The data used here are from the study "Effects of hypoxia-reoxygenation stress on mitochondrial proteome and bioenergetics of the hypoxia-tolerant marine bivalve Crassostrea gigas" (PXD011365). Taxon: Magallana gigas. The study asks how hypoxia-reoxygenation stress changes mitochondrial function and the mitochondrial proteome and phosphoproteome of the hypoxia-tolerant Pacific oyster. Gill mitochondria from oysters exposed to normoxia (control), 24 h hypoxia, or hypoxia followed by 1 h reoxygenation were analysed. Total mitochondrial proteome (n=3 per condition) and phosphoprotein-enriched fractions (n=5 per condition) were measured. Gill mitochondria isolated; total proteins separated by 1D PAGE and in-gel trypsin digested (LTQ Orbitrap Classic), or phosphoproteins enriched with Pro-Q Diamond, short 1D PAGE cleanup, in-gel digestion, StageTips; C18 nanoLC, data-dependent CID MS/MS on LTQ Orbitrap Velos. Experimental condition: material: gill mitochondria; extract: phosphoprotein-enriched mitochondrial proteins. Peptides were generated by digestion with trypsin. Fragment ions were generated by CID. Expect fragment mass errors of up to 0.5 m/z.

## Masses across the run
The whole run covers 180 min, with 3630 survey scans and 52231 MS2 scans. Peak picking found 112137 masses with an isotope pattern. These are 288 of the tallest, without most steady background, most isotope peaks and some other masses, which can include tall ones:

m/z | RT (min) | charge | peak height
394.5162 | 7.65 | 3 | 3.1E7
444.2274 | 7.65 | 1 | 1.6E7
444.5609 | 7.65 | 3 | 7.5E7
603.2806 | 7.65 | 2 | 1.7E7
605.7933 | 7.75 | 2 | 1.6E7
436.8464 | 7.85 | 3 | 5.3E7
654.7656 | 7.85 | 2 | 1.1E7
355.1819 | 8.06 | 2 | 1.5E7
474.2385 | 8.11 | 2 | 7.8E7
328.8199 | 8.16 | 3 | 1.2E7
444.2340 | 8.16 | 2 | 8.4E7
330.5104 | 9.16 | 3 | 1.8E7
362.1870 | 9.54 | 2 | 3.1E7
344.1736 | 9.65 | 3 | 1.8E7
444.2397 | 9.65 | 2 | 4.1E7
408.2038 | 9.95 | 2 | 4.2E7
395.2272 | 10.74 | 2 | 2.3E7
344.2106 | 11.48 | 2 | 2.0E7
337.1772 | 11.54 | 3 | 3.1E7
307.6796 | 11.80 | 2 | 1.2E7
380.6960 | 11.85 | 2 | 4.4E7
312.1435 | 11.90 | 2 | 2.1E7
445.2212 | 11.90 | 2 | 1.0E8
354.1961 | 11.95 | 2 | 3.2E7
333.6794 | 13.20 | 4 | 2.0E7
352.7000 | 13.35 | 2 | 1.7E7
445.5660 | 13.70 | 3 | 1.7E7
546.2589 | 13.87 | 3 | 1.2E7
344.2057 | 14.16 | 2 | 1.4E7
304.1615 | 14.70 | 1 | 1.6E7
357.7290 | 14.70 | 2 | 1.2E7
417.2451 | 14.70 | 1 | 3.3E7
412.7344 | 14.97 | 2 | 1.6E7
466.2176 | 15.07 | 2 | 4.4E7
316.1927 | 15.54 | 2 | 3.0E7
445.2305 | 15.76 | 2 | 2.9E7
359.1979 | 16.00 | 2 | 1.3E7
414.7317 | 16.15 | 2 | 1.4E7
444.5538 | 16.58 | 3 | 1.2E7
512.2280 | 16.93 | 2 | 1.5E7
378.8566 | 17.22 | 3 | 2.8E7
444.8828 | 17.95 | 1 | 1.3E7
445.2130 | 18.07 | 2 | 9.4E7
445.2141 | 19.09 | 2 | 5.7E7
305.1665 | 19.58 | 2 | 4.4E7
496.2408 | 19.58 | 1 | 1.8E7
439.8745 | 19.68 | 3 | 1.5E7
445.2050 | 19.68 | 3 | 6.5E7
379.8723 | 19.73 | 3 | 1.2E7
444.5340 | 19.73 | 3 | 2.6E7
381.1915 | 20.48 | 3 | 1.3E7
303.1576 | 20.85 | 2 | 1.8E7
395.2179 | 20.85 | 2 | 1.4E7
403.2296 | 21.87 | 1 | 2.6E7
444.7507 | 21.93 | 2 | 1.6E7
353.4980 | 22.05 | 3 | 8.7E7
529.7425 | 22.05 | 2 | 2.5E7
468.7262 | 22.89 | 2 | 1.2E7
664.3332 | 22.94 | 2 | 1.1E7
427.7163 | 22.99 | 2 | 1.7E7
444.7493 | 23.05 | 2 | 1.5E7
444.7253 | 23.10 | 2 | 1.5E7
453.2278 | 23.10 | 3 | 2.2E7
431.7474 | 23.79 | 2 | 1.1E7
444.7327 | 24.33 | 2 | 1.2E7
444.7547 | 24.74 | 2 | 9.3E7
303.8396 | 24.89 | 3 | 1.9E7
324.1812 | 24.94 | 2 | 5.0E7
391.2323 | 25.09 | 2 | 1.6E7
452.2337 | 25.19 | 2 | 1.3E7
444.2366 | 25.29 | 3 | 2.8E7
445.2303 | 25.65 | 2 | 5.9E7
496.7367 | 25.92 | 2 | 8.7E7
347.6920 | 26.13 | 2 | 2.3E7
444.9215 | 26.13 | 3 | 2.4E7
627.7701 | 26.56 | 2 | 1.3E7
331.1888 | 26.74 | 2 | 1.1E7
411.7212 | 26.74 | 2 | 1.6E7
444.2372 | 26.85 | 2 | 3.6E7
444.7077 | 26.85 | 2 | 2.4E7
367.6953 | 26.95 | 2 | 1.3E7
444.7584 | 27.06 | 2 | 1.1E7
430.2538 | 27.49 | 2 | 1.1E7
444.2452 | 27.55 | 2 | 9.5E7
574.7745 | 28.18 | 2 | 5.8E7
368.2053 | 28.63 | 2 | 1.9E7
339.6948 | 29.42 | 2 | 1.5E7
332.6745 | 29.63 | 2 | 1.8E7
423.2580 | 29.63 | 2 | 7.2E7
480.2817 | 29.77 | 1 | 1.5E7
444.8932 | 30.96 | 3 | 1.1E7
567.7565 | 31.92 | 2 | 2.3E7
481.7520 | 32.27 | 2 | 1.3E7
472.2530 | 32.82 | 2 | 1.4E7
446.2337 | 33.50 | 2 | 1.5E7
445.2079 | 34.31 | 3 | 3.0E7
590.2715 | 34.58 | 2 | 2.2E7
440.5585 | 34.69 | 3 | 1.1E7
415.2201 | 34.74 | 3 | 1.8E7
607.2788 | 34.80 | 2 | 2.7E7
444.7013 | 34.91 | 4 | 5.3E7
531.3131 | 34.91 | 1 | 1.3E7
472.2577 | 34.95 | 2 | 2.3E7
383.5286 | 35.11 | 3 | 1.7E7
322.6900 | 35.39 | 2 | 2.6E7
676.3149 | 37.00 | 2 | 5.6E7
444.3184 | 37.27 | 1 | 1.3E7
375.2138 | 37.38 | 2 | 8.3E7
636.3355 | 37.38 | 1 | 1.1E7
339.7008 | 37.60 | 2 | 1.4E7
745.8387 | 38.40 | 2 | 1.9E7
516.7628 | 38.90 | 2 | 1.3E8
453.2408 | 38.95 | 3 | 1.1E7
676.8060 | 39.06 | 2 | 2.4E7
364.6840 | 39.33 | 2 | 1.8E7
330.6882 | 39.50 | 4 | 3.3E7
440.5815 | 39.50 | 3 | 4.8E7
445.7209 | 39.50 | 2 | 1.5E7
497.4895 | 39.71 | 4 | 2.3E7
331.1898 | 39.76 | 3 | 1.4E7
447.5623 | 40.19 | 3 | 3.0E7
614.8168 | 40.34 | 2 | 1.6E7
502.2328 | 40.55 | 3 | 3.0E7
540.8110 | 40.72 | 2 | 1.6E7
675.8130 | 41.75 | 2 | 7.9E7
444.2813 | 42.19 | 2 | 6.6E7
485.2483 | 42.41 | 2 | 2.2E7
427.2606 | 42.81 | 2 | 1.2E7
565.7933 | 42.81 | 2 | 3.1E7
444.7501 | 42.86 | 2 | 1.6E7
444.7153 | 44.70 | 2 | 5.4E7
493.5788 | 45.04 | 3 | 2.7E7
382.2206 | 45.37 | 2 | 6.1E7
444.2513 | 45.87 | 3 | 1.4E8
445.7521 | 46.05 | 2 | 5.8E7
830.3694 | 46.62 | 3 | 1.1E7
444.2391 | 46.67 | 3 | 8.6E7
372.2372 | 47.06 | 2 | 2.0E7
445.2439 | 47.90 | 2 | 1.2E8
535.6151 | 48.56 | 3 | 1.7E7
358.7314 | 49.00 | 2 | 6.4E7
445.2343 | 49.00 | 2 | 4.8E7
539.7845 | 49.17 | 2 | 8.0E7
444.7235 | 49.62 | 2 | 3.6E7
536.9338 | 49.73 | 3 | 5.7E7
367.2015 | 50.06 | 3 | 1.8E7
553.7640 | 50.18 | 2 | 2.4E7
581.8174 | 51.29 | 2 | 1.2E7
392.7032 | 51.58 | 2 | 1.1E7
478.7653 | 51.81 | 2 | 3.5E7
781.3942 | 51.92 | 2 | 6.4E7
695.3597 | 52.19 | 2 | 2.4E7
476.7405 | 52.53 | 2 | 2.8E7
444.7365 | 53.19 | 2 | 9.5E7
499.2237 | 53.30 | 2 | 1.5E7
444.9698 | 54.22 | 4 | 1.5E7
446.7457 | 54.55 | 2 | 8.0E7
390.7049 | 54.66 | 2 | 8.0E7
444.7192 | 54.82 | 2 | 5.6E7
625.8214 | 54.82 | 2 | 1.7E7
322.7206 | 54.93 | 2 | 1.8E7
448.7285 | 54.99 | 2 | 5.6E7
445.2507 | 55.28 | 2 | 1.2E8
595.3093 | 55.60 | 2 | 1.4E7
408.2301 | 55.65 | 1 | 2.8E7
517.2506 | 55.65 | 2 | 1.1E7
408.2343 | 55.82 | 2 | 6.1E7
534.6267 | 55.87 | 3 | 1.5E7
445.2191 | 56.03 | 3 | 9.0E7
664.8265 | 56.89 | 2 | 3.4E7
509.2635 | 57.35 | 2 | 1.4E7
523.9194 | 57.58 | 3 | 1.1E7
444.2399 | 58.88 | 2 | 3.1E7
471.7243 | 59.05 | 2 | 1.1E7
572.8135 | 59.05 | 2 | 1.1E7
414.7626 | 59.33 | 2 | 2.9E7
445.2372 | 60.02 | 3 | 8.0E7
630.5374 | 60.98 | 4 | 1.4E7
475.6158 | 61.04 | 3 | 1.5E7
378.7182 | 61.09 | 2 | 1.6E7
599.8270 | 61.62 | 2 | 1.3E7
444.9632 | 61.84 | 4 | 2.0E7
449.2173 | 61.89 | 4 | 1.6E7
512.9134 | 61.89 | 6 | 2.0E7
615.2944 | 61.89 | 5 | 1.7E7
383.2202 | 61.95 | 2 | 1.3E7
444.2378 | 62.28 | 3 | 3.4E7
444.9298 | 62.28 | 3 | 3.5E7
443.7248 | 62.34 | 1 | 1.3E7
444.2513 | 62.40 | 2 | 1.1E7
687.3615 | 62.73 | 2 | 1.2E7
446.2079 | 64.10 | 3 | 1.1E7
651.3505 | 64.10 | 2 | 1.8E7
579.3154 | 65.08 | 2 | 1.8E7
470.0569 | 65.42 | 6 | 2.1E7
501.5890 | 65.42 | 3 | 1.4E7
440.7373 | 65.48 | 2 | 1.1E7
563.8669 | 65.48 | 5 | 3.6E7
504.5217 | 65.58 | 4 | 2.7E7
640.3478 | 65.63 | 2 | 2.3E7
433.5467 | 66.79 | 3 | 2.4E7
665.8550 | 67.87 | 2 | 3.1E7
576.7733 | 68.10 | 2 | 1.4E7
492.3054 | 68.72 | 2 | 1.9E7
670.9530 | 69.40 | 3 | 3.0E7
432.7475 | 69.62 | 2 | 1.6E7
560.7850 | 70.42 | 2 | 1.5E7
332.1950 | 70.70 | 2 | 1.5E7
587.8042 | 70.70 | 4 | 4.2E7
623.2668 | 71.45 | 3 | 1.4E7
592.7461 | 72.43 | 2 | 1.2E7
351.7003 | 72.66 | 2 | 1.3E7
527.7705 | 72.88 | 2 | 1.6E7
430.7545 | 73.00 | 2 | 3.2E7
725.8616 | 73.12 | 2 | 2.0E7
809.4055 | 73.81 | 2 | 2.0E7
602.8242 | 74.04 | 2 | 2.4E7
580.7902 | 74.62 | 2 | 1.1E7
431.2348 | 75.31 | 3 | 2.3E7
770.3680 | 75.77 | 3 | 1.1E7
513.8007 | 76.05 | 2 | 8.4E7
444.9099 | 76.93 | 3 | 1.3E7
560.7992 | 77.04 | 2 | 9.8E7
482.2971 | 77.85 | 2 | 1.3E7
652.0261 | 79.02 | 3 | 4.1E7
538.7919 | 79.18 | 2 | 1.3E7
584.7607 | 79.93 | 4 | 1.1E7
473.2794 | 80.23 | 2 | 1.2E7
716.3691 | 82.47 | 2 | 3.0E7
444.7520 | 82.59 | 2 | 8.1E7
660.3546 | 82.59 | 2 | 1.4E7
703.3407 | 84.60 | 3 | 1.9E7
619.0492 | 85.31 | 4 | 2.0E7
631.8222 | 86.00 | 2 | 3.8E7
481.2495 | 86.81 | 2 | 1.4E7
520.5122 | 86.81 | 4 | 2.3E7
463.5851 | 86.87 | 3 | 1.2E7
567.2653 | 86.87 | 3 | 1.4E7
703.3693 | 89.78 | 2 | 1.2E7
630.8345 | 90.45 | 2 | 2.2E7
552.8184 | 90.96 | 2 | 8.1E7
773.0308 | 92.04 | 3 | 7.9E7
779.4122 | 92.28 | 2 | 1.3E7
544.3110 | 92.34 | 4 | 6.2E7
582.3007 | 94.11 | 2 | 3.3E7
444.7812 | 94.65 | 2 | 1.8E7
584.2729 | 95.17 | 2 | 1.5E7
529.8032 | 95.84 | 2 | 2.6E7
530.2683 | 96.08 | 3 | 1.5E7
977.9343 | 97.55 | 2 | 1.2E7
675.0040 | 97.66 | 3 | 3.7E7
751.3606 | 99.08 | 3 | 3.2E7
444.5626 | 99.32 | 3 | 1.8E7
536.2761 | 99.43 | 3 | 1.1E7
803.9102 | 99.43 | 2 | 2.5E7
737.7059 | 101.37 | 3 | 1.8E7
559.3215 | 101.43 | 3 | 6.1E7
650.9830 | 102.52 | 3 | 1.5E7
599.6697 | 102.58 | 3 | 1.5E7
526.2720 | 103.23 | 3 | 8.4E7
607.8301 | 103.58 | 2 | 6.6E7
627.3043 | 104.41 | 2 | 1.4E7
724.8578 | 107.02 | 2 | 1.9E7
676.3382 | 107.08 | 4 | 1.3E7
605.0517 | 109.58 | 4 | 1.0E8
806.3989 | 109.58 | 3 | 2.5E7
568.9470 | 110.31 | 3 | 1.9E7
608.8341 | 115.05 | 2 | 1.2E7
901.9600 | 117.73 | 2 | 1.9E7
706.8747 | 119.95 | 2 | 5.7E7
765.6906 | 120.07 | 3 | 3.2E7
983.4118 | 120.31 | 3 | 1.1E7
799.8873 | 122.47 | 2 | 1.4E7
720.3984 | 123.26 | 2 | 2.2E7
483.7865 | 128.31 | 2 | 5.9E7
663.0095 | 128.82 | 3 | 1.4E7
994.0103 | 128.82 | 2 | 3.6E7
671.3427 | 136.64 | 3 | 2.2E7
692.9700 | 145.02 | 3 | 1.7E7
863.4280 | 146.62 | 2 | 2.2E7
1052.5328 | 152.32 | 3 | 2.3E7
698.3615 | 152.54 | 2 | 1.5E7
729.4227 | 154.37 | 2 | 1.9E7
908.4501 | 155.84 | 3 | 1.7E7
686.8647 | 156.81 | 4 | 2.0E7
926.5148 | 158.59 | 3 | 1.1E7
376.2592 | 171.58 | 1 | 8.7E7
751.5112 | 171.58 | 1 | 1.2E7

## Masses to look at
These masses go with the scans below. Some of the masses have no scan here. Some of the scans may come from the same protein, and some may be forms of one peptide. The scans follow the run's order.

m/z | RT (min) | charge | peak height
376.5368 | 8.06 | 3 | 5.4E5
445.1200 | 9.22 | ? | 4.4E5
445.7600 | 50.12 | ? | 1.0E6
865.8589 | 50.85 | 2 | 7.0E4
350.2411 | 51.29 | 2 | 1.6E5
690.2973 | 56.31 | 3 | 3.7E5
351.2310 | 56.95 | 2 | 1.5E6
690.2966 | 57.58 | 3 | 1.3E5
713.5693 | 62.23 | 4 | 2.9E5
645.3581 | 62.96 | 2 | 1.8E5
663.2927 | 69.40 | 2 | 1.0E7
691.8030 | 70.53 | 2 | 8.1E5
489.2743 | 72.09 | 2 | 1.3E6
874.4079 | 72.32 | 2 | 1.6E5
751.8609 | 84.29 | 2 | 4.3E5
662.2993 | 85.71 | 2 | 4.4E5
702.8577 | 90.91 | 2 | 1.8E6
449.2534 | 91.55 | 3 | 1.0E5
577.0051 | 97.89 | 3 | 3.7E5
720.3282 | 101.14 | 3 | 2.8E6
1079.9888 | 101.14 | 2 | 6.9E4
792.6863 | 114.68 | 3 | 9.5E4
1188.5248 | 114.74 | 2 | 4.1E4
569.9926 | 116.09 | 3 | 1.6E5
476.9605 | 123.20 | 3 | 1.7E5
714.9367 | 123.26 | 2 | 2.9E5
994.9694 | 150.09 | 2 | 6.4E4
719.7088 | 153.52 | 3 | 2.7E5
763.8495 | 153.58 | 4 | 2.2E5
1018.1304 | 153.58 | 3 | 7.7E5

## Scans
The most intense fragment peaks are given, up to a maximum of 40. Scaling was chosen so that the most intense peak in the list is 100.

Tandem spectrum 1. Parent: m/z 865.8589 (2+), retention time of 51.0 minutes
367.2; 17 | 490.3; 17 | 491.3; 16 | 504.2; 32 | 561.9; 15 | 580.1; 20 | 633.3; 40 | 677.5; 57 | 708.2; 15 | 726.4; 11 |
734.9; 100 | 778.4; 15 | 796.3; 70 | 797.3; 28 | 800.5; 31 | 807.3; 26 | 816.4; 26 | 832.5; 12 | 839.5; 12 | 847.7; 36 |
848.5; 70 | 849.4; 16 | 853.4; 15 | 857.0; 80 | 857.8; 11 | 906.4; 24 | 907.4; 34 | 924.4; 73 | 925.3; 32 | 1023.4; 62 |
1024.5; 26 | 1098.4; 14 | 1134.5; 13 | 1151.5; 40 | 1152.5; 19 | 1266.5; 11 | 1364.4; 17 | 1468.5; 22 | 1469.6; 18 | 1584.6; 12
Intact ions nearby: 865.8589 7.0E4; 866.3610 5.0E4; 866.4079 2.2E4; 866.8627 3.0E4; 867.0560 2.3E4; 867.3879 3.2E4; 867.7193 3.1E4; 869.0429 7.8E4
Matches:
  MMDSDQVQYEHGYK	firm, 99%
Marked peaks: y3 = 367.2, y4 = 504.2, y5 = 633.3, y6 = 796.3, y7 = 924.4, y8 = 1023.4, y9 = 1151.5, y10 = 1266.5, y11^2+ = 677.5, y12 = 1468.5, y12^2+ = 734.9, y13^2+ = 800.5, b5 = 580.1, b6 = 708.2, b7 = 807.3, b9 = 1098.4, b11 = 1364.4, b13 = 1584.6, y6-H2O = 778.4, y7-H2O = 906.4, y9-NH3 = 1134.5, y7-NH3 or a8 = 907.4, precursor-H2O^2+ = 857.0, y6 isotope = 797.3, y7 isotope = 925.3, y8 isotope = 1024.5, y9 isotope = 1152.5, y12 isotope = 1469.6

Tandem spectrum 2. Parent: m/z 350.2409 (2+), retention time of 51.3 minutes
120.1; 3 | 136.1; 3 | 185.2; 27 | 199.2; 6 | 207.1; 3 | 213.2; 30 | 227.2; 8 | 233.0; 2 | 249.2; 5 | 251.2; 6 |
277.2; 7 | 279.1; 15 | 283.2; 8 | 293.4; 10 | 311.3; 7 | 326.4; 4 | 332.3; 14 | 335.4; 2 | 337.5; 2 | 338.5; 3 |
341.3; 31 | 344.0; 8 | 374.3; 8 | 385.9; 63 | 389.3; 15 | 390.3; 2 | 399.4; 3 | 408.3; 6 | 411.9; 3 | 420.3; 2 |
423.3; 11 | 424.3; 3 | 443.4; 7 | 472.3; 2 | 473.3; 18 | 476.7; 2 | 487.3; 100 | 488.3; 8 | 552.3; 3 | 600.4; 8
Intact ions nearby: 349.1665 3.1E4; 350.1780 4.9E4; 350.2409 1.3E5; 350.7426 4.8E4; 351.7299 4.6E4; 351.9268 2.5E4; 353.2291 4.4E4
Matches: no peptide assigned

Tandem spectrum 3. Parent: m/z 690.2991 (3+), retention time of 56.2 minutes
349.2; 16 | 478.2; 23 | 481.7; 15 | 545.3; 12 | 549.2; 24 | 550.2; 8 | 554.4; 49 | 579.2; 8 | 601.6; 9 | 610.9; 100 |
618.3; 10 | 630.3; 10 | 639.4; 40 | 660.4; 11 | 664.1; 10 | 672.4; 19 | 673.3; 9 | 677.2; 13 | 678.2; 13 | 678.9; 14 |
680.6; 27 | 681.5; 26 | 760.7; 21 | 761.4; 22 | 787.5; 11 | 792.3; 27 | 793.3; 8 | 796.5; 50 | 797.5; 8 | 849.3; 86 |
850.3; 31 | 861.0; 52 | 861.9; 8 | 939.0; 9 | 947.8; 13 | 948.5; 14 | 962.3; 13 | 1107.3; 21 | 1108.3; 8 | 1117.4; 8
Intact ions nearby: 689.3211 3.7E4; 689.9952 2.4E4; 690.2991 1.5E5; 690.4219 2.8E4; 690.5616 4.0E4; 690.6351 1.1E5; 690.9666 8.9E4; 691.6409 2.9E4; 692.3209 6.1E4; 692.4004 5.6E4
Matches:
  RFDC(cam)PSESGALGDQAEC(pam)R	fair, 75%
Marked peaks: y2 = 349.2, y3 = 478.2, y4 = 549.2, y5 = 677.2, y6 = 792.3, y7 = 849.3, b4 = 579.2, b10 = 1107.3, b10^2+ = 554.4, b11^2+ = 610.9, b12^2+ = 639.4, b14^2+ = 760.7, b15^2+ = 796.5, b16^2+ = 861.0, b10-H2O^2+ = 545.3, b12-H2O^2+ = 630.3, b15-H2O^2+ = 787.5, b17-H2O^2+ = 939.0, b17^2+ or y17-H2O^2+ = 947.8, y8 or b8-NH3 = 962.3, y4 isotope = 550.2, y6 isotope = 793.3, y7 isotope = 850.3, b10 isotope = 1108.3

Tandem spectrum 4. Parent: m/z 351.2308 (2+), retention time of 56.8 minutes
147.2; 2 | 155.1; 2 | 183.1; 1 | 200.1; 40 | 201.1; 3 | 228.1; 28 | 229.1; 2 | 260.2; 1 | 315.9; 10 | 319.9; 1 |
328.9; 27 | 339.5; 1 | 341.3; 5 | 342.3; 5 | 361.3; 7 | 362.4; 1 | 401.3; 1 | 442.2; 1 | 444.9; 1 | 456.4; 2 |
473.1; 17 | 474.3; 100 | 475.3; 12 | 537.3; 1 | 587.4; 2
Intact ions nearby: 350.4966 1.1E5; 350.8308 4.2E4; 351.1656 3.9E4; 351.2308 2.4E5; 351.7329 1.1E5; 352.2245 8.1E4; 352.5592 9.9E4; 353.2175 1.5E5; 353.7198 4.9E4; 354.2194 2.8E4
Matches: unknown

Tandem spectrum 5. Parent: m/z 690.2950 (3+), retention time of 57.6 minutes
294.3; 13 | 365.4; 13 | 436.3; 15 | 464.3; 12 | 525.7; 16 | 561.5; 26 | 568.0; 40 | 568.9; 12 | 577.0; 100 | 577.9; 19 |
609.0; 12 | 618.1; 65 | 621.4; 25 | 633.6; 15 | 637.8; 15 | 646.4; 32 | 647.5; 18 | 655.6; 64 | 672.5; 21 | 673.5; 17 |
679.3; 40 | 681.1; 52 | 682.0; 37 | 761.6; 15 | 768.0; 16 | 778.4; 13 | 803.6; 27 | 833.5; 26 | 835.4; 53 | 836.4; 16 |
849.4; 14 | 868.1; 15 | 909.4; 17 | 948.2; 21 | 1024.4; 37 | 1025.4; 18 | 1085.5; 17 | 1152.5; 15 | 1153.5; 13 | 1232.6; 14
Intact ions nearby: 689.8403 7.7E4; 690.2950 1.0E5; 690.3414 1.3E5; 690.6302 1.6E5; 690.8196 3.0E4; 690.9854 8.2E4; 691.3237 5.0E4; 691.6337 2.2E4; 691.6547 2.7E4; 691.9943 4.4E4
Matches:
  RFDC(pam)PSESGALGDQAEC(cam)R	speculative, 30%
Marked peaks: y3 = 464.3, y6 = 778.4, y7 = 835.4, b9^2+ = 525.7, b10^2+ = 561.5, b11^2+ = 618.1, b12^2+ = 646.4, b14^2+ = 768.0, b15^2+ = 803.6, b16^2+ = 868.1, b11-H2O^2+ = 609.0, y7 isotope = 836.4

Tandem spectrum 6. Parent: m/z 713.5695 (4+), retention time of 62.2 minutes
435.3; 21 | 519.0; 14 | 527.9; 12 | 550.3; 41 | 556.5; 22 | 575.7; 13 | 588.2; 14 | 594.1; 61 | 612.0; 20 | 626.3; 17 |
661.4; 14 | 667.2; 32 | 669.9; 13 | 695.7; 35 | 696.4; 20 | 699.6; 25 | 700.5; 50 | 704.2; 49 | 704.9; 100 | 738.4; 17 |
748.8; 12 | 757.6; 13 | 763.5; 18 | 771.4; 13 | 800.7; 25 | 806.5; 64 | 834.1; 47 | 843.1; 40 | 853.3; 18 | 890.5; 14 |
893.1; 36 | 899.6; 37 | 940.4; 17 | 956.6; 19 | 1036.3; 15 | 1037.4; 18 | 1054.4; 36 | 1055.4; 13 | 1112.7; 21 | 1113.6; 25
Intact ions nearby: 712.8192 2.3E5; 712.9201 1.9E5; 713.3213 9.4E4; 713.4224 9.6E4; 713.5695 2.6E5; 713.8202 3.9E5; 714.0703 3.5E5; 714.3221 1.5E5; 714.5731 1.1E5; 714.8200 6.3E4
Matches:
  SRDDNQIHGDTVSASTLNSDC(pam)EPYR	good, 85%
Marked peaks: y3 = 435.3, y5 = 738.4, y6 = 853.3, y7 = 940.4, y8 = 1054.4, y8^2+ = 527.9, y13^2+ = 757.6, b5 = 588.2, b12^2+ = 669.9, b16^2+ = 843.1, b17^2+ = 899.6, b18^2+ = 956.6, b19^3+ = 667.2, b21^3+ = 763.5, b24^3+ = 893.1, y8-H2O = 1036.3, y8-NH3 = 1037.4, b16-H2O^2+ = 834.1, b17-H2O^2+ = 890.5, b22^3+ or y14^2+ = 806.5, y8 isotope = 1055.4

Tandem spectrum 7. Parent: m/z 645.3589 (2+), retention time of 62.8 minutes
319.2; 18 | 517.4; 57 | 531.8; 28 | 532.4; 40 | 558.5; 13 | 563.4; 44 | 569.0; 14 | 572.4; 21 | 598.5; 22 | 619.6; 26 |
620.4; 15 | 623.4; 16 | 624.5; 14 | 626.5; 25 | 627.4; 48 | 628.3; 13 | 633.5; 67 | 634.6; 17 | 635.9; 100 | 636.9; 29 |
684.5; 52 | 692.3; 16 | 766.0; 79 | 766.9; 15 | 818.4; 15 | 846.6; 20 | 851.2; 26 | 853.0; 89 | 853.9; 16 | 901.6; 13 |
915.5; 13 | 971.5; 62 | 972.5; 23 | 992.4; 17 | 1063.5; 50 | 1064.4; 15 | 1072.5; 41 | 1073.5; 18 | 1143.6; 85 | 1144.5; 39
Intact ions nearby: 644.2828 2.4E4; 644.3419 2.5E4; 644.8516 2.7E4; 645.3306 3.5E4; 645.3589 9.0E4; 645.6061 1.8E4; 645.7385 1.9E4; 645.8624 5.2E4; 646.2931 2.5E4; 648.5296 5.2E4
Matches:
  ILAGDKPYITAQ	firm, 99%
Marked peaks: y3 = 319.2, y6 = 692.3, y9 = 992.4, y10 = 1063.5, y10^2+ = 532.4, b9 = 971.5, b10 = 1072.5, b11 = 1143.6, b11^2+ = 572.4, b9 isotope = 972.5, y10 isotope = 1064.4, b10 isotope = 1073.5, b11 isotope = 1144.5

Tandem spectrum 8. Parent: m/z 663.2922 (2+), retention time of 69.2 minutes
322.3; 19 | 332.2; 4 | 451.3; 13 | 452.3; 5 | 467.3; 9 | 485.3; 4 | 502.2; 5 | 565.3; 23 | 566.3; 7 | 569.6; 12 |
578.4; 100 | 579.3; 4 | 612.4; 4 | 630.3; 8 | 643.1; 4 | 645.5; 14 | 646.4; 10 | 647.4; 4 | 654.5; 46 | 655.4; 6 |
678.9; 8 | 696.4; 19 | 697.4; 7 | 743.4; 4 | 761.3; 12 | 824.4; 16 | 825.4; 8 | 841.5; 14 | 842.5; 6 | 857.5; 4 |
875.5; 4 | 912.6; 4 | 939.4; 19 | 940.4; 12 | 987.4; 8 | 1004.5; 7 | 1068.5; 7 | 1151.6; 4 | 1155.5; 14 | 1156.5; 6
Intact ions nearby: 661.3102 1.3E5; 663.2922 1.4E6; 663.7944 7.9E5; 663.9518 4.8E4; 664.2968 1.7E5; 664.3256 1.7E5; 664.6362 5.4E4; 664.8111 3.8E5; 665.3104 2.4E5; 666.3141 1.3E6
Matches:
  GISEDQMNEFR	firm, 99%
Marked peaks: y2 = 322.3, y3 = 451.3, y4 = 565.3, y5 = 696.4, y6 = 824.4, y7 = 939.4, y8 = 1068.5, y9 = 1155.5, y9^2+ = 578.4, b5 = 502.2, b6 = 630.3, b7 = 761.3, b8 = 875.5, b9 = 1004.5, b10 = 1151.6, y9-H2O^2+ = 569.6, b5-NH3 = 485.3, b6-H2O = 612.4, b7-H2O = 743.4, b8-H2O = 857.5, b9-NH3 = 987.4, precursor-H2O^2+ = 654.5, y3 isotope = 452.3, y4 isotope = 566.3, y5 isotope = 697.4, y6 isotope = 825.4, y7 isotope = 940.4, y9 isotope = 1156.5

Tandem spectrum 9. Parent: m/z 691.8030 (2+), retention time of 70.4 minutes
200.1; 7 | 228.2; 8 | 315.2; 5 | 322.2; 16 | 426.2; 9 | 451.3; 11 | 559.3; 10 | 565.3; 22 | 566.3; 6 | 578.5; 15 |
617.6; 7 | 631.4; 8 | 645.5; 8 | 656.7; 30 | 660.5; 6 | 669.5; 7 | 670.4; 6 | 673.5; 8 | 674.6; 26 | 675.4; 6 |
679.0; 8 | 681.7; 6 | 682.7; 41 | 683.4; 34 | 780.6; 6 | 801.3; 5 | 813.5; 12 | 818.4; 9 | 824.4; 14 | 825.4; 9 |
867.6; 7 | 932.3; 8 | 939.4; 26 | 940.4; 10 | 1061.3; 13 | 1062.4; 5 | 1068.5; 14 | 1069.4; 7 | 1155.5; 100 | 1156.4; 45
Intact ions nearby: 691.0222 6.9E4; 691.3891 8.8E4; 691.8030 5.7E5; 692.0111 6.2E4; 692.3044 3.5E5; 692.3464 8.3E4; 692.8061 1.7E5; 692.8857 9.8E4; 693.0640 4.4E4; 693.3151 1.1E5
Relative to scan 8, the neutral mass is about 57.02 Da heavier. Shared peaks include scan 8's y2, y3, y4, y6, y7, y8, y9 and y9^2+. Shifted by that mass: that scan's b5 to 559.3, b7 to 818.4, b8 to 932.3, b9 to 1061.3.
Matches:
  (cam)-GISEDQMNEFR	fair, 65%
Marked peaks: y2 = 322.2, y3 = 451.3, y4 = 565.3, y6 = 824.4, y7 = 939.4, y8 = 1068.5, y9 = 1155.5, y9^2+ = 578.5, b2 = 228.2, b3 = 315.2, b5 = 559.3, b7 = 818.4, b8 = 932.3, b9 = 1061.3, b4-H2O = 426.2, b7-NH3 = 801.3, a2 = 200.1, precursor-H2O^2+ = 682.7, y4 isotope = 566.3, y6 isotope = 825.4, y7 isotope = 940.4, b9 isotope = 1062.4, y8 isotope = 1069.4, y9 isotope = 1156.4

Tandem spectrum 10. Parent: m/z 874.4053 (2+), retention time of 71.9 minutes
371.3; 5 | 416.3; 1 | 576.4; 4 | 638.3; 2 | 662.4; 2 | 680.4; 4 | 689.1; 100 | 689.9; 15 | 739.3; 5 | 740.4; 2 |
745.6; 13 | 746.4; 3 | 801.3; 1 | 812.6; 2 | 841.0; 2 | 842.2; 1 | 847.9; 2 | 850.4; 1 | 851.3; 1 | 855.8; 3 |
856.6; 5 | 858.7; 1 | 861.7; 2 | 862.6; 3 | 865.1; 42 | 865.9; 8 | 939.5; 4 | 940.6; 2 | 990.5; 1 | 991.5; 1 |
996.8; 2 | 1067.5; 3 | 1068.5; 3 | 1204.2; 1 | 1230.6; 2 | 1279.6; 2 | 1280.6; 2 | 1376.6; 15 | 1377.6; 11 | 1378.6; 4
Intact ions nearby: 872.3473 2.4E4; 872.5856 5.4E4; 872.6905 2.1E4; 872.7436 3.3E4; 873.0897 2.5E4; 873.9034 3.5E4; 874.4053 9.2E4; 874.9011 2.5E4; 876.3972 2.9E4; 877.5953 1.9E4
Matches:
  QELPPDQAEYC(cam)IQR selected as M+1	good, 90%
Marked peaks: y3 = 416.3, y4 = 576.4, y5 = 739.3, y7 = 939.5, y8 = 1067.5, y11 = 1376.6, y11^2+ = 689.1, y12^2+ = 745.6, b3 = 371.3, b6 = 680.4, b6-H2O = 662.4, b9-H2O = 990.5, b9-NH3 = 991.5, precursor-H2O^2+ = 865.1, y5 isotope = 740.4, y7 isotope = 940.6, y11 isotope = 1377.6

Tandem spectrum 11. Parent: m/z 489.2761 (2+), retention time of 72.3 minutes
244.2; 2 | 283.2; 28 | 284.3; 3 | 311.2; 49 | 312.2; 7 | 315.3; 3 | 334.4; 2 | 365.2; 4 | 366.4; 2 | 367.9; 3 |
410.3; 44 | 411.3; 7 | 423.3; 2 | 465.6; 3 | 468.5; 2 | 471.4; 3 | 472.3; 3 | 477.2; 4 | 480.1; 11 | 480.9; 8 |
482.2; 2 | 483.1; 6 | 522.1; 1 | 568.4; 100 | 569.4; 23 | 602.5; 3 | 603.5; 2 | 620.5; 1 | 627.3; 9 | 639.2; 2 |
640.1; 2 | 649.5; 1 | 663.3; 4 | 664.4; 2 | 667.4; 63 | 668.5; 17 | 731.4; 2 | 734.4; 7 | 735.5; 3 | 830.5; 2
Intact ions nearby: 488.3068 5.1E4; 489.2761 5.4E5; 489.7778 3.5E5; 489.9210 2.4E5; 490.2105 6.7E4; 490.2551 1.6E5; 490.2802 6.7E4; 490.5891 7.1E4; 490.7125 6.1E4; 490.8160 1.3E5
Matches:
  FYVPGVAPK	firm, 99%
Marked peaks: y2 = 244.2, y3 = 315.3, y5 = 471.4, y6 = 568.4, y7 = 667.4, y7^2+ = 334.4, y8 = 830.5, b2 = 311.2, b3 = 410.3, b6 = 663.3, b7 = 734.4, a2 = 283.2, precursor-H2O^2+ = 480.1, b3 isotope = 411.3, y6 isotope = 569.4, b6 isotope = 664.4, y7 isotope = 668.5, b7 isotope = 735.5

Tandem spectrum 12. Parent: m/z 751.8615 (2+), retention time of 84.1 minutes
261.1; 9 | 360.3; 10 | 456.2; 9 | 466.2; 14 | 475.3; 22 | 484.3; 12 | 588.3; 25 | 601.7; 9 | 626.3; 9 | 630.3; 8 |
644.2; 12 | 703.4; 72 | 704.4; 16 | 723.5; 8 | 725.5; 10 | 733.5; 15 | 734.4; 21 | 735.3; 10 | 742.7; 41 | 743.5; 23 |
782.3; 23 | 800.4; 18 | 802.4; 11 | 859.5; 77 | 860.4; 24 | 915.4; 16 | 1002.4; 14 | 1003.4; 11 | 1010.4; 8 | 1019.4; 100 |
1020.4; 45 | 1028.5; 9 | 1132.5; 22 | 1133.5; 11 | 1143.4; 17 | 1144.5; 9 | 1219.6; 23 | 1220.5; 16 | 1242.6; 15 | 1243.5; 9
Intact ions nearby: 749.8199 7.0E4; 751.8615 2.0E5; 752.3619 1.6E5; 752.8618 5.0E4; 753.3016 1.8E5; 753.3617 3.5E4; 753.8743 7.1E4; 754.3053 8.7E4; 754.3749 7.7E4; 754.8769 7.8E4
Matches:
  GPESLC(cam)GVDLDVNK	firm, 99%
Marked peaks: y2 = 261.1, y3 = 360.3, y4 = 475.3, y5 = 588.3, y6 = 703.4, y7 = 802.4, y8 = 859.5, y9 = 1019.4, y10 = 1132.5, y11 = 1219.6, y13^2+ = 723.5, b5 = 484.3, b6 = 644.2, b8 = 800.4, b9 = 915.4, b10 = 1028.5, b11 = 1143.4, b12 = 1242.6, y9-NH3 = 1002.4, b5-H2O = 466.2, b6-H2O = 626.3, b8-H2O = 782.3, b10-H2O = 1010.4, a5 = 456.2, precursor-H2O^2+ = 742.7, y6 isotope = 704.4, y8 isotope = 860.4, y9-NH3 isotope = 1003.4, y9 isotope = 1020.4, y10 isotope = 1133.5, b11 isotope = 1144.5, y11 isotope = 1220.5, b12 isotope = 1243.5

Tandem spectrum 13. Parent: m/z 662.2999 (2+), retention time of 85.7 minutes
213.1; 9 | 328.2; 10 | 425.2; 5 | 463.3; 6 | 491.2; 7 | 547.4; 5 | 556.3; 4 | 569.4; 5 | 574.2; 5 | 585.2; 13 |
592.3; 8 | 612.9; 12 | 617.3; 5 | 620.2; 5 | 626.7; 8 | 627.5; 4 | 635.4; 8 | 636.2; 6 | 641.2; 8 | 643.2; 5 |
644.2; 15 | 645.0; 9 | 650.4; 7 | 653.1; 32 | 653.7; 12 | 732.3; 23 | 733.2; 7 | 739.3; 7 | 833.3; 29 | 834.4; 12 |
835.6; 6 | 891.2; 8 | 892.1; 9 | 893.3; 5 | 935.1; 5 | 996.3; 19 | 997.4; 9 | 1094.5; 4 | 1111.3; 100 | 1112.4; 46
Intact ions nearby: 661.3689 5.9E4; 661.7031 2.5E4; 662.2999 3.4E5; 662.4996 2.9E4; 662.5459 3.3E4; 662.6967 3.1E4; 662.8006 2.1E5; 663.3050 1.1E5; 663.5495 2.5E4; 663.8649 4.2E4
Matches:
  VIDYTFC(cam)YDK	firm, 99%
Marked peaks: y3 = 425.2, y4 = 585.2, y5 = 732.3, y6 = 833.3, y7 = 996.3, y8 = 1111.3, y8^2+ = 556.3, y9^2+ = 612.9, b2 = 213.1, b3 = 328.2, b4 = 491.2, b5 = 592.3, b6 = 739.3, y8-NH3 = 1094.5, b5-H2O = 574.2, a4 = 463.3, precursor-H2O^2+ = 653.1, y5 isotope = 733.2, y6 isotope = 834.4, y7 isotope = 997.4, y8 isotope = 1112.4

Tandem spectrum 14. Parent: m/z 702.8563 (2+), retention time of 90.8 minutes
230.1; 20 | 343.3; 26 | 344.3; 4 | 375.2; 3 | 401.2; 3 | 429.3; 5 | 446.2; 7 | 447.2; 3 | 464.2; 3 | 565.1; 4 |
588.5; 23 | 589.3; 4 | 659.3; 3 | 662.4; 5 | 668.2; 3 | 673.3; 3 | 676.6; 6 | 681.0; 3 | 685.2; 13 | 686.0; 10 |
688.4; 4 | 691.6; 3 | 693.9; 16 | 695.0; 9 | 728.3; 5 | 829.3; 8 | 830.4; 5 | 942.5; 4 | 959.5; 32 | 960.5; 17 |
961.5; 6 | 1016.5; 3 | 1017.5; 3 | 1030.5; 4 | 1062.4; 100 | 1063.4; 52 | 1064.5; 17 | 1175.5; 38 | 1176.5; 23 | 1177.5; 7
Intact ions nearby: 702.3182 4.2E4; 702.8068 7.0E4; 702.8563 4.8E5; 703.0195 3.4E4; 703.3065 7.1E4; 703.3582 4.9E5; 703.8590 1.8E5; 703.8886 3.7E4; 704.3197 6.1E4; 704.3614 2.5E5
Matches:
  TQLPYEYYSLK	good, 90%
Marked peaks: y5 = 673.3, y8 = 1062.4, y9 = 1175.5, y9^2+ = 588.5, b2 = 230.1, b3 = 343.3, a8 = 1030.5, precursor-H2O^2+ = 693.9, y8 isotope = 1063.4, y9 isotope = 1176.5

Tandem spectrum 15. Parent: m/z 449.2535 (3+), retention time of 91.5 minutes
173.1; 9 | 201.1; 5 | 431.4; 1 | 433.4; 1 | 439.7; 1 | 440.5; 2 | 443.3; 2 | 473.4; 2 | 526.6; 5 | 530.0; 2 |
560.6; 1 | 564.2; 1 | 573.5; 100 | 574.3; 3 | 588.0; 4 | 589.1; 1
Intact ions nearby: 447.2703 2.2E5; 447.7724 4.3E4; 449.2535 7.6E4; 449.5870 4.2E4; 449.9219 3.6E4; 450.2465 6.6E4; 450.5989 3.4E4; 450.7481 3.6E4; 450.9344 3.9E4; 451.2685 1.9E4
Matches:
  SISLSLLNSHFK	good, 90%
Marked peaks: y9^2+ = 530.0, y10^2+ = 573.5, b2 = 201.1, b10^2+ = 526.6, a2 = 173.1, precursor-H2O^3+ = 443.3

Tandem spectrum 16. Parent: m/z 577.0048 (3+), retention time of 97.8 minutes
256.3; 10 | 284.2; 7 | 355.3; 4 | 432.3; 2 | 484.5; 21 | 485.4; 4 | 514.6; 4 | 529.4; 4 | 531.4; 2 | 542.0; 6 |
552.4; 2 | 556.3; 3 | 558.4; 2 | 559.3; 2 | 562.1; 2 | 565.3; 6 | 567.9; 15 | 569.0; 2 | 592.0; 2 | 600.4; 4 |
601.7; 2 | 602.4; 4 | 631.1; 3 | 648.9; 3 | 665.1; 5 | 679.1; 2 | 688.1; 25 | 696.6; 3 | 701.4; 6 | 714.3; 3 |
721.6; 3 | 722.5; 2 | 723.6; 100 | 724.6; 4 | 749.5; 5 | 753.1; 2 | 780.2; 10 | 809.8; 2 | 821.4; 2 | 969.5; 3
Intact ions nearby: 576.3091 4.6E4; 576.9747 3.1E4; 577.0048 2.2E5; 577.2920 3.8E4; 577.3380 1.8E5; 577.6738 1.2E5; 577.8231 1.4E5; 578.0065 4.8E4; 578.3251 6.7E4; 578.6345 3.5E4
Matches:
  (cam)-ILAGDKPYITAQILR	fair, 80%
Marked peaks: y4 = 529.4, y5 = 600.4, y6 = 701.4, y12^2+ = 688.1, y13^2+ = 723.6, y14^2+ = 780.2, b2 = 284.2, b3 = 355.3, b10^2+ = 565.3, b12^2+ = 665.1, b13^2+ = 721.6, a2 = 256.3

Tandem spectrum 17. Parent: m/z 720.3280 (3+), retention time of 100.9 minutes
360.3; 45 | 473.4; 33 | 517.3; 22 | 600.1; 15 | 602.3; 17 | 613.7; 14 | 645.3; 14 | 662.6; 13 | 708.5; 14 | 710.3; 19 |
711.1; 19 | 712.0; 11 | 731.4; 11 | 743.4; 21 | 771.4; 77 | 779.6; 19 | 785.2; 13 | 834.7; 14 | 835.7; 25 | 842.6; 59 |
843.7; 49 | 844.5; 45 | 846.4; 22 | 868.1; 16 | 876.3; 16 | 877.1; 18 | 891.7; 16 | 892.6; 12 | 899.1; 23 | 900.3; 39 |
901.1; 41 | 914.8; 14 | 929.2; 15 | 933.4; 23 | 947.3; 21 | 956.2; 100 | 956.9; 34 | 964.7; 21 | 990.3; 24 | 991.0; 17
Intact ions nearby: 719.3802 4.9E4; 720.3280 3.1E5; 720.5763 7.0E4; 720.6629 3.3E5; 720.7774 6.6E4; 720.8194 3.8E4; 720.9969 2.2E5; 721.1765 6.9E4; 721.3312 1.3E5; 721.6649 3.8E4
Matches:
  TFNIDMDKNFSDEEIGAGR	firm, 99%
Marked peaks: y4 = 360.3, y5 = 473.4, y6 = 602.3, y7 = 731.4, y8 = 846.4, y9 = 933.4, y14^2+ = 785.2, y15^2+ = 842.6, y16^2+ = 899.1, y17^2+ = 956.2, b10^2+ = 613.7, b13^2+ = 779.6, b15^2+ = 900.3, b16^2+ = 929.2, b17^2+ = 964.7

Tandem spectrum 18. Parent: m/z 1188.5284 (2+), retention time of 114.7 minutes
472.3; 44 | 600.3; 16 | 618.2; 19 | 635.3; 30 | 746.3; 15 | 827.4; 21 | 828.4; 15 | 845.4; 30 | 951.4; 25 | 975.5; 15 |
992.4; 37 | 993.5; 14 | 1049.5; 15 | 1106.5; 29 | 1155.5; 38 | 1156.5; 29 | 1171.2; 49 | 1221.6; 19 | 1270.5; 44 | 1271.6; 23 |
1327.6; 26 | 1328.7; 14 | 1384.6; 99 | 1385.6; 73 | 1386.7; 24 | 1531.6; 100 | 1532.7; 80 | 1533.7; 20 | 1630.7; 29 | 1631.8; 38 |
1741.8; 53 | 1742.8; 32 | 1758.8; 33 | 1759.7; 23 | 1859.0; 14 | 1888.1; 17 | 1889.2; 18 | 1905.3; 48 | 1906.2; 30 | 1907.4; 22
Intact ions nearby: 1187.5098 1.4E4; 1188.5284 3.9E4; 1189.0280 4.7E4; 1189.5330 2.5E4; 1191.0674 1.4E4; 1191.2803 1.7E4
Matches:
  C(cam)ATDAVQVFGGN(deam)GFNSDYPVEK	good, 90%
Marked peaks: y4 = 472.3, y5 = 635.3, y8 = 951.4, y10 = 1155.5, y11 = 1270.5, y12 = 1327.6, y13 = 1384.6, y14 = 1531.6, y15 = 1630.7, y16 = 1758.8, b6 = 618.2, b7 = 746.3, b8 = 845.4, b9 = 992.4, b10 = 1049.5, b11 = 1106.5, b12 = 1221.6, b17 = 1741.8, b6-H2O = 600.3, b8-H2O = 827.4, b9-NH3 = 975.5, b9 isotope = 993.5, y10 isotope = 1156.5, y11 isotope = 1271.6, y12 isotope = 1328.7, y13 isotope = 1385.6, y14 isotope = 1532.7, b17 isotope = 1742.8, y16 isotope = 1759.7

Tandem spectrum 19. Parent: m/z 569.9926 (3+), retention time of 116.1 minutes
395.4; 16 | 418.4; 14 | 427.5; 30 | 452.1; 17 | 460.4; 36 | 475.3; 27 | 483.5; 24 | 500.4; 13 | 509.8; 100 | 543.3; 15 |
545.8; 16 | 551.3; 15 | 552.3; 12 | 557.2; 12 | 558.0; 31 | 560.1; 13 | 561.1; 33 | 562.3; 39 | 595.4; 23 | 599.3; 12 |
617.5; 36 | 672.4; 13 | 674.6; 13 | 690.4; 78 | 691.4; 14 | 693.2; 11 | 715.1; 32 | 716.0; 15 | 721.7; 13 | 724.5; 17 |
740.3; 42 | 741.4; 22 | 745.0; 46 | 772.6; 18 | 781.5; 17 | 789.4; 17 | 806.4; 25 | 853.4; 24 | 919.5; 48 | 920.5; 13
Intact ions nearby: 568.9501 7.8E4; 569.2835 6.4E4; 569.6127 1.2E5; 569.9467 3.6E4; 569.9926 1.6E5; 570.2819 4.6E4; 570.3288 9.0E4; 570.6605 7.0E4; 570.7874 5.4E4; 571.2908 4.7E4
Matches:
  HVLIIDDLVQSGGTLK	firm, 99%
Marked peaks: y4 = 418.4, y5 = 475.3, y6 = 562.3, y7 = 690.4, y8 = 789.4, y8^2+ = 395.4, b7 = 806.4, b8 = 919.5, b8^2+ = 460.4, b11^2+ = 617.5, b13^2+ = 674.6, b15^2+ = 781.5, y7-H2O = 672.4, b15-H2O^2+ = 772.6, b8 isotope = 920.5

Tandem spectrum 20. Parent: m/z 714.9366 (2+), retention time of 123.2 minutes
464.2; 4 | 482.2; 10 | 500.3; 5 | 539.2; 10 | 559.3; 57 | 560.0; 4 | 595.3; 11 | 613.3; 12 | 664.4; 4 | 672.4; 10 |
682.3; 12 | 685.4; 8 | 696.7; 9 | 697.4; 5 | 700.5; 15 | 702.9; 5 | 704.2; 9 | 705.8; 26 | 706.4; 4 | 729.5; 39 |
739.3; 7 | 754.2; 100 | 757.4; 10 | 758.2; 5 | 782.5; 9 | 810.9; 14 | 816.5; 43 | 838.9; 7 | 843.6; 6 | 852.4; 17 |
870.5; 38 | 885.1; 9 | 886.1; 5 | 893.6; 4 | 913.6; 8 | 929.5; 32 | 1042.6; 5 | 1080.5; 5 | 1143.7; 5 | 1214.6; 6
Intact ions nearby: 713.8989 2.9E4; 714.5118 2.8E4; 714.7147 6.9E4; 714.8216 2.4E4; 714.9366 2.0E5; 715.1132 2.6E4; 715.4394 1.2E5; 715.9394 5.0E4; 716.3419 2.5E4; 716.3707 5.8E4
Matches:
  TLATLISGIPLTTK	firm, 99%
Marked peaks: y5 = 559.3, y6 = 672.4, y7 = 729.5, y8 = 816.5, y9 = 929.5, y10 = 1042.6, y11 = 1143.7, y12 = 1214.6, y13^2+ = 664.4, b5 = 500.3, b6 = 613.3, b7 = 700.5, b8 = 757.4, b9 = 870.5, b11 = 1080.5, b5-H2O = 482.2, b6-H2O = 595.3, b7-H2O = 682.3, b8-H2O = 739.3, b9-H2O = 852.4, precursor-H2O^2+ = 705.8, b8 isotope = 758.2

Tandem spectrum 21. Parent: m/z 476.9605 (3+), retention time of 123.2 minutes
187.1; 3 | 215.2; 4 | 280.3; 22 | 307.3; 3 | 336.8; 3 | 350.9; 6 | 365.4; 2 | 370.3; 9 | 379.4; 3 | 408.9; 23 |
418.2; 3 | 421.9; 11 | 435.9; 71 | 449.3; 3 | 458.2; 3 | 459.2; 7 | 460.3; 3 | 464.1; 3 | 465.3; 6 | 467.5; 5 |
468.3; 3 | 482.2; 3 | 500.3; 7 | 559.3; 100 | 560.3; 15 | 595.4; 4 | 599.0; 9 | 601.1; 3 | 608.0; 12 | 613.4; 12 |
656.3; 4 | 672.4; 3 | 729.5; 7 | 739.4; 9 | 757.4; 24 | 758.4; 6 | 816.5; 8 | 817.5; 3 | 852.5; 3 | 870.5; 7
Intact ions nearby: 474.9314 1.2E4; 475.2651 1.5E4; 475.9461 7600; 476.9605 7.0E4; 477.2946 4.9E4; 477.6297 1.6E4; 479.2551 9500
Same neutral mass as scan 20, in a different charge state and at about the same time. Recurring here: scan 20's b5, b6, b8, b9, y5, y6, y7 and y8.
Matches:
  TLATLISGIPLTTK	good, 90%
Marked peaks: y5 = 559.3, y5^2+ = 280.3, y6 = 672.4, y6^2+ = 336.8, y7 = 729.5, y7^2+ = 365.4, y8 = 816.5, y8^2+ = 408.9, y9^2+ = 465.3, y12^2+ = 608.0, b2 = 215.2, b5 = 500.3, b6 = 613.4, b8 = 757.4, b8^2+ = 379.4, b9 = 870.5, b9^2+ = 435.9, y12-H2O^2+ = 599.0, b5-H2O = 482.2, b6-H2O = 595.4, b8-H2O = 739.4, b8-H2O^2+ = 370.3, b9-H2O = 852.5, a2 = 187.1, y5 isotope = 560.3, b8 isotope = 758.4, y8 isotope = 817.5

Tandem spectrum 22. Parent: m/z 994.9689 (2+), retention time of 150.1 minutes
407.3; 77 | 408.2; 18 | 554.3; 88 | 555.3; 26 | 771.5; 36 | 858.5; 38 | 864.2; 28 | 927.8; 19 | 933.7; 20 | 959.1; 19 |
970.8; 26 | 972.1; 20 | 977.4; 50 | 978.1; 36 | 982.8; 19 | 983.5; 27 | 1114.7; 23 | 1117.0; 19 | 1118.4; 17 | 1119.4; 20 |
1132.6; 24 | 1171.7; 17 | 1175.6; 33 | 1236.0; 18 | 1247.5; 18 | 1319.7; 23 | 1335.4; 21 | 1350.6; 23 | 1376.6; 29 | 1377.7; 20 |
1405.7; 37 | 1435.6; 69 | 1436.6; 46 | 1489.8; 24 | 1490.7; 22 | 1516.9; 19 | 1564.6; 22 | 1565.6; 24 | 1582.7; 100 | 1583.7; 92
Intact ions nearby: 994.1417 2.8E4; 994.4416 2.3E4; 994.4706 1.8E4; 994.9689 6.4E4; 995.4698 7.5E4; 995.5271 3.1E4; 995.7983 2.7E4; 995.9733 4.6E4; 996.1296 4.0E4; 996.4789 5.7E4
Matches:
  DALTVIEEEC(cam)QFFPYK	good, 90%
Marked peaks: y3 = 407.3, y4 = 554.3, y8 = 1118.4, y9 = 1247.5, y10 = 1376.6, y11 = 1489.8, b12 = 1435.6, b13 = 1582.7, b13-NH3 = 1565.6, y3 isotope = 408.2, y4 isotope = 555.3, y10 isotope = 1377.7, b12 isotope = 1436.6, y11 isotope = 1490.7, b13 isotope = 1583.7

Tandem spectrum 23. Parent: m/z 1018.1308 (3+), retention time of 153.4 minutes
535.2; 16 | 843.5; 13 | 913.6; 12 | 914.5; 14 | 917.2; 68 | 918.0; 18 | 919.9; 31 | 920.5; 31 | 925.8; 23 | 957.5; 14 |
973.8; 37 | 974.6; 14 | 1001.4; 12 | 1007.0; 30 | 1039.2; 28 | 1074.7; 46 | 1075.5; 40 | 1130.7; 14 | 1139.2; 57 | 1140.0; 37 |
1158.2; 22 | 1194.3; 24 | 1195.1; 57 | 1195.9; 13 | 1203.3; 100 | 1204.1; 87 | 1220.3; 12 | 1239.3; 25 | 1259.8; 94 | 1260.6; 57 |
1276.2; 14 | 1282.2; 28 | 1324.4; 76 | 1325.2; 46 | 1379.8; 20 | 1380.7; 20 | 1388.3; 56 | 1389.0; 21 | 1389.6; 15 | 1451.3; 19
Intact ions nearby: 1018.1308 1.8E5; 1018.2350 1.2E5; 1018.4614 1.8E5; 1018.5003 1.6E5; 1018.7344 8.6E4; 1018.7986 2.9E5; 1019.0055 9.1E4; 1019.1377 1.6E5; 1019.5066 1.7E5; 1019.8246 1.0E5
Matches:
  YNQEIQEAMIFENHYTQYTMETLR	good, 90%
Marked peaks: y7 = 913.6, y13^2+ = 843.5, y14^2+ = 917.2, y15^2+ = 973.8, y16^2+ = 1039.2, y17^2+ = 1074.7, y18^2+ = 1139.2, y19^2+ = 1203.3, y20^2+ = 1259.8, y21^2+ = 1324.4, y22^2+ = 1388.3, y22^3+ = 925.8, b4 = 535.2, b10 = 1220.3

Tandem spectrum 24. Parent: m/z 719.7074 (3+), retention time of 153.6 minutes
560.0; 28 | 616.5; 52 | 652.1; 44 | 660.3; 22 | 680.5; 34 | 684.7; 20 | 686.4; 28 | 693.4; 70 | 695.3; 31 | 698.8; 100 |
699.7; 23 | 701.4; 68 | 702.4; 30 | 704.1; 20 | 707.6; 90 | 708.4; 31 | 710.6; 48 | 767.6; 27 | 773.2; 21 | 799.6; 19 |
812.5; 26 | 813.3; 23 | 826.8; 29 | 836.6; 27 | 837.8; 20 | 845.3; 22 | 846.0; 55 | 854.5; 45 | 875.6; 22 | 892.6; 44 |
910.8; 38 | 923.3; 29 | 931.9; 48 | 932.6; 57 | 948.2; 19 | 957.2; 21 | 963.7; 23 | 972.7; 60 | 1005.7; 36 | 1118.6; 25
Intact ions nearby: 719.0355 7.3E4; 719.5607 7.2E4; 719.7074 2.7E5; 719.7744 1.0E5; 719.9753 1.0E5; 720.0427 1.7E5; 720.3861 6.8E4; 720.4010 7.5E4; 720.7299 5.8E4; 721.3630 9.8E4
Matches: no reliable match

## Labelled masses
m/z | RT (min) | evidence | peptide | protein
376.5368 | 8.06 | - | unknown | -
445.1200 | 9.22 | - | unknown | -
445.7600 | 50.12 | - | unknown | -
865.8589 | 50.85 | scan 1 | MMDSDQVQYEHGYK | Transmembrane 9 superfamily member (A0A8W8J331)
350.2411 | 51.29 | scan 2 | unknown | -
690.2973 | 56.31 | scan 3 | RFDC(cam)PSESGALGDQAEC(pam)R (uncertain) | NTR domain-containing protein (A0A8W8J5S8), if the peptide is right
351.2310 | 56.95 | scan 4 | unknown | -
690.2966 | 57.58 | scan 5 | RFDC(pam)PSESGALGDQAEC(cam)R (only a guess) | NTR domain-containing protein (A0A8W8J5S8), if the peptide is right
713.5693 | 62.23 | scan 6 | SRDDNQIHGDTVSASTLNSDC(pam)EPYR | Cell cycle control protein 50A (A0A8W8MQC0)
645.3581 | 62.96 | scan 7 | ILAGDKPYITAQ | Alpha-actinin, sarcomeric (K1RH58)
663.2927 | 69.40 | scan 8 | GISEDQMNEFR | Alpha-actinin, sarcomeric (K1RH58)
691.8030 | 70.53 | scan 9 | (cam)-GISEDQMNEFR (uncertain) | Alpha-actinin, sarcomeric (K1RH58), if the peptide is right
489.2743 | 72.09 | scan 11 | FYVPGVAPK | Transmembrane 9 superfamily member (A0A8W8J331)
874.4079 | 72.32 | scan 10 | QELPPDQAEYC(cam)IQR selected as M+1 | Alpha-actinin, sarcomeric (K1RH58)
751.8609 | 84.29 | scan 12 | GPESLC(cam)GVDLDVNK | NTR domain-containing protein (A0A8W8J5S8)
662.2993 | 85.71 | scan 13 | VIDYTFC(cam)YDK | Cell cycle control protein 50A (A0A8W8MQC0)
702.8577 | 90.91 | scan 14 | TQLPYEYYSLK | Transmembrane 9 superfamily member (A0A8W8J331)
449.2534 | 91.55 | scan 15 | SISLSLLNSHFK | DDHD domain-containing protein (A0A8W8ISE2)
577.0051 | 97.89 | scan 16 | (cam)-ILAGDKPYITAQILR (uncertain) | Alpha-actinin, sarcomeric (K1RH58), if the peptide is right
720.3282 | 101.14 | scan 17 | TFNIDMDKNFSDEEIGAGR | Failed axon connections-like protein (K1Q2C5)
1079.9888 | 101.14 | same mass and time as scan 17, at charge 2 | TFNIDMDKNFSDEEIGAGR | Failed axon connections-like protein (K1Q2C5)
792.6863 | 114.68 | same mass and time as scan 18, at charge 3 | C(cam)ATDAVQVFGGN(deam)GFNSDYPVEK | Medium-chain specific acyl-CoA dehydrogenase, mitochondrial (A0A8W8KTG8)
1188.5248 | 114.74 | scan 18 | C(cam)ATDAVQVFGGN(deam)GFNSDYPVEK | Medium-chain specific acyl-CoA dehydrogenase, mitochondrial (A0A8W8KTG8)
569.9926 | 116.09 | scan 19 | HVLIIDDLVQSGGTLK | Ribose-phosphate pyrophosphokinase 3, mitochondrial (K1Q645)
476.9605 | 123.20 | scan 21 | TLATLISGIPLTTK | Ribose-phosphate pyrophosphokinase 3, mitochondrial (K1Q645)
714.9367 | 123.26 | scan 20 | TLATLISGIPLTTK | Ribose-phosphate pyrophosphokinase 3, mitochondrial (K1Q645)
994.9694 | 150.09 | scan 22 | DALTVIEEEC(cam)QFFPYK | Cupin-like domain-containing protein (K1R3C7)
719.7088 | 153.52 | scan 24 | unknown | -
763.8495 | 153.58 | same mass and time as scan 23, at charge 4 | YNQEIQEAMIFENHYTQYTMETLR | Alpha-actinin, sarcomeric (K1RH58)
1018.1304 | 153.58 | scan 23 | YNQEIQEAMIFENHYTQYTMETLR | Alpha-actinin, sarcomeric (K1RH58)

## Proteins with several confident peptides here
- Scans 1, 11 and 14: 3 peptides of Transmembrane 9 superfamily member (A0A8W8J331, Magallana gigas). These scans cover residues 23-31, 51-61 and 142-155 of its 627 residues.
- Scans 6 and 13: 2 peptides of Cell cycle control protein 50A (A0A8W8MQC0, Magallana gigas). These scans cover residues 70-79 and 137-161 of its 361 residues.
- Scans 7, 8, 10 and 23: 4 peptides of Alpha-actinin, sarcomeric (CGI_10003110, K1RH58, Magallana gigas). These scans cover residues 679-702, 730-740, 823-834 and 838-851 of its 880 residues. Scans 9 and 16 may belong here too.
- Scans 19, 20 and 21: 2 peptides of Ribose-phosphate pyrophosphokinase 3, mitochondrial (CGI_10023797, K1Q645, Magallana gigas). These scans cover residues 115-128 and 222-237 of its 316 residues.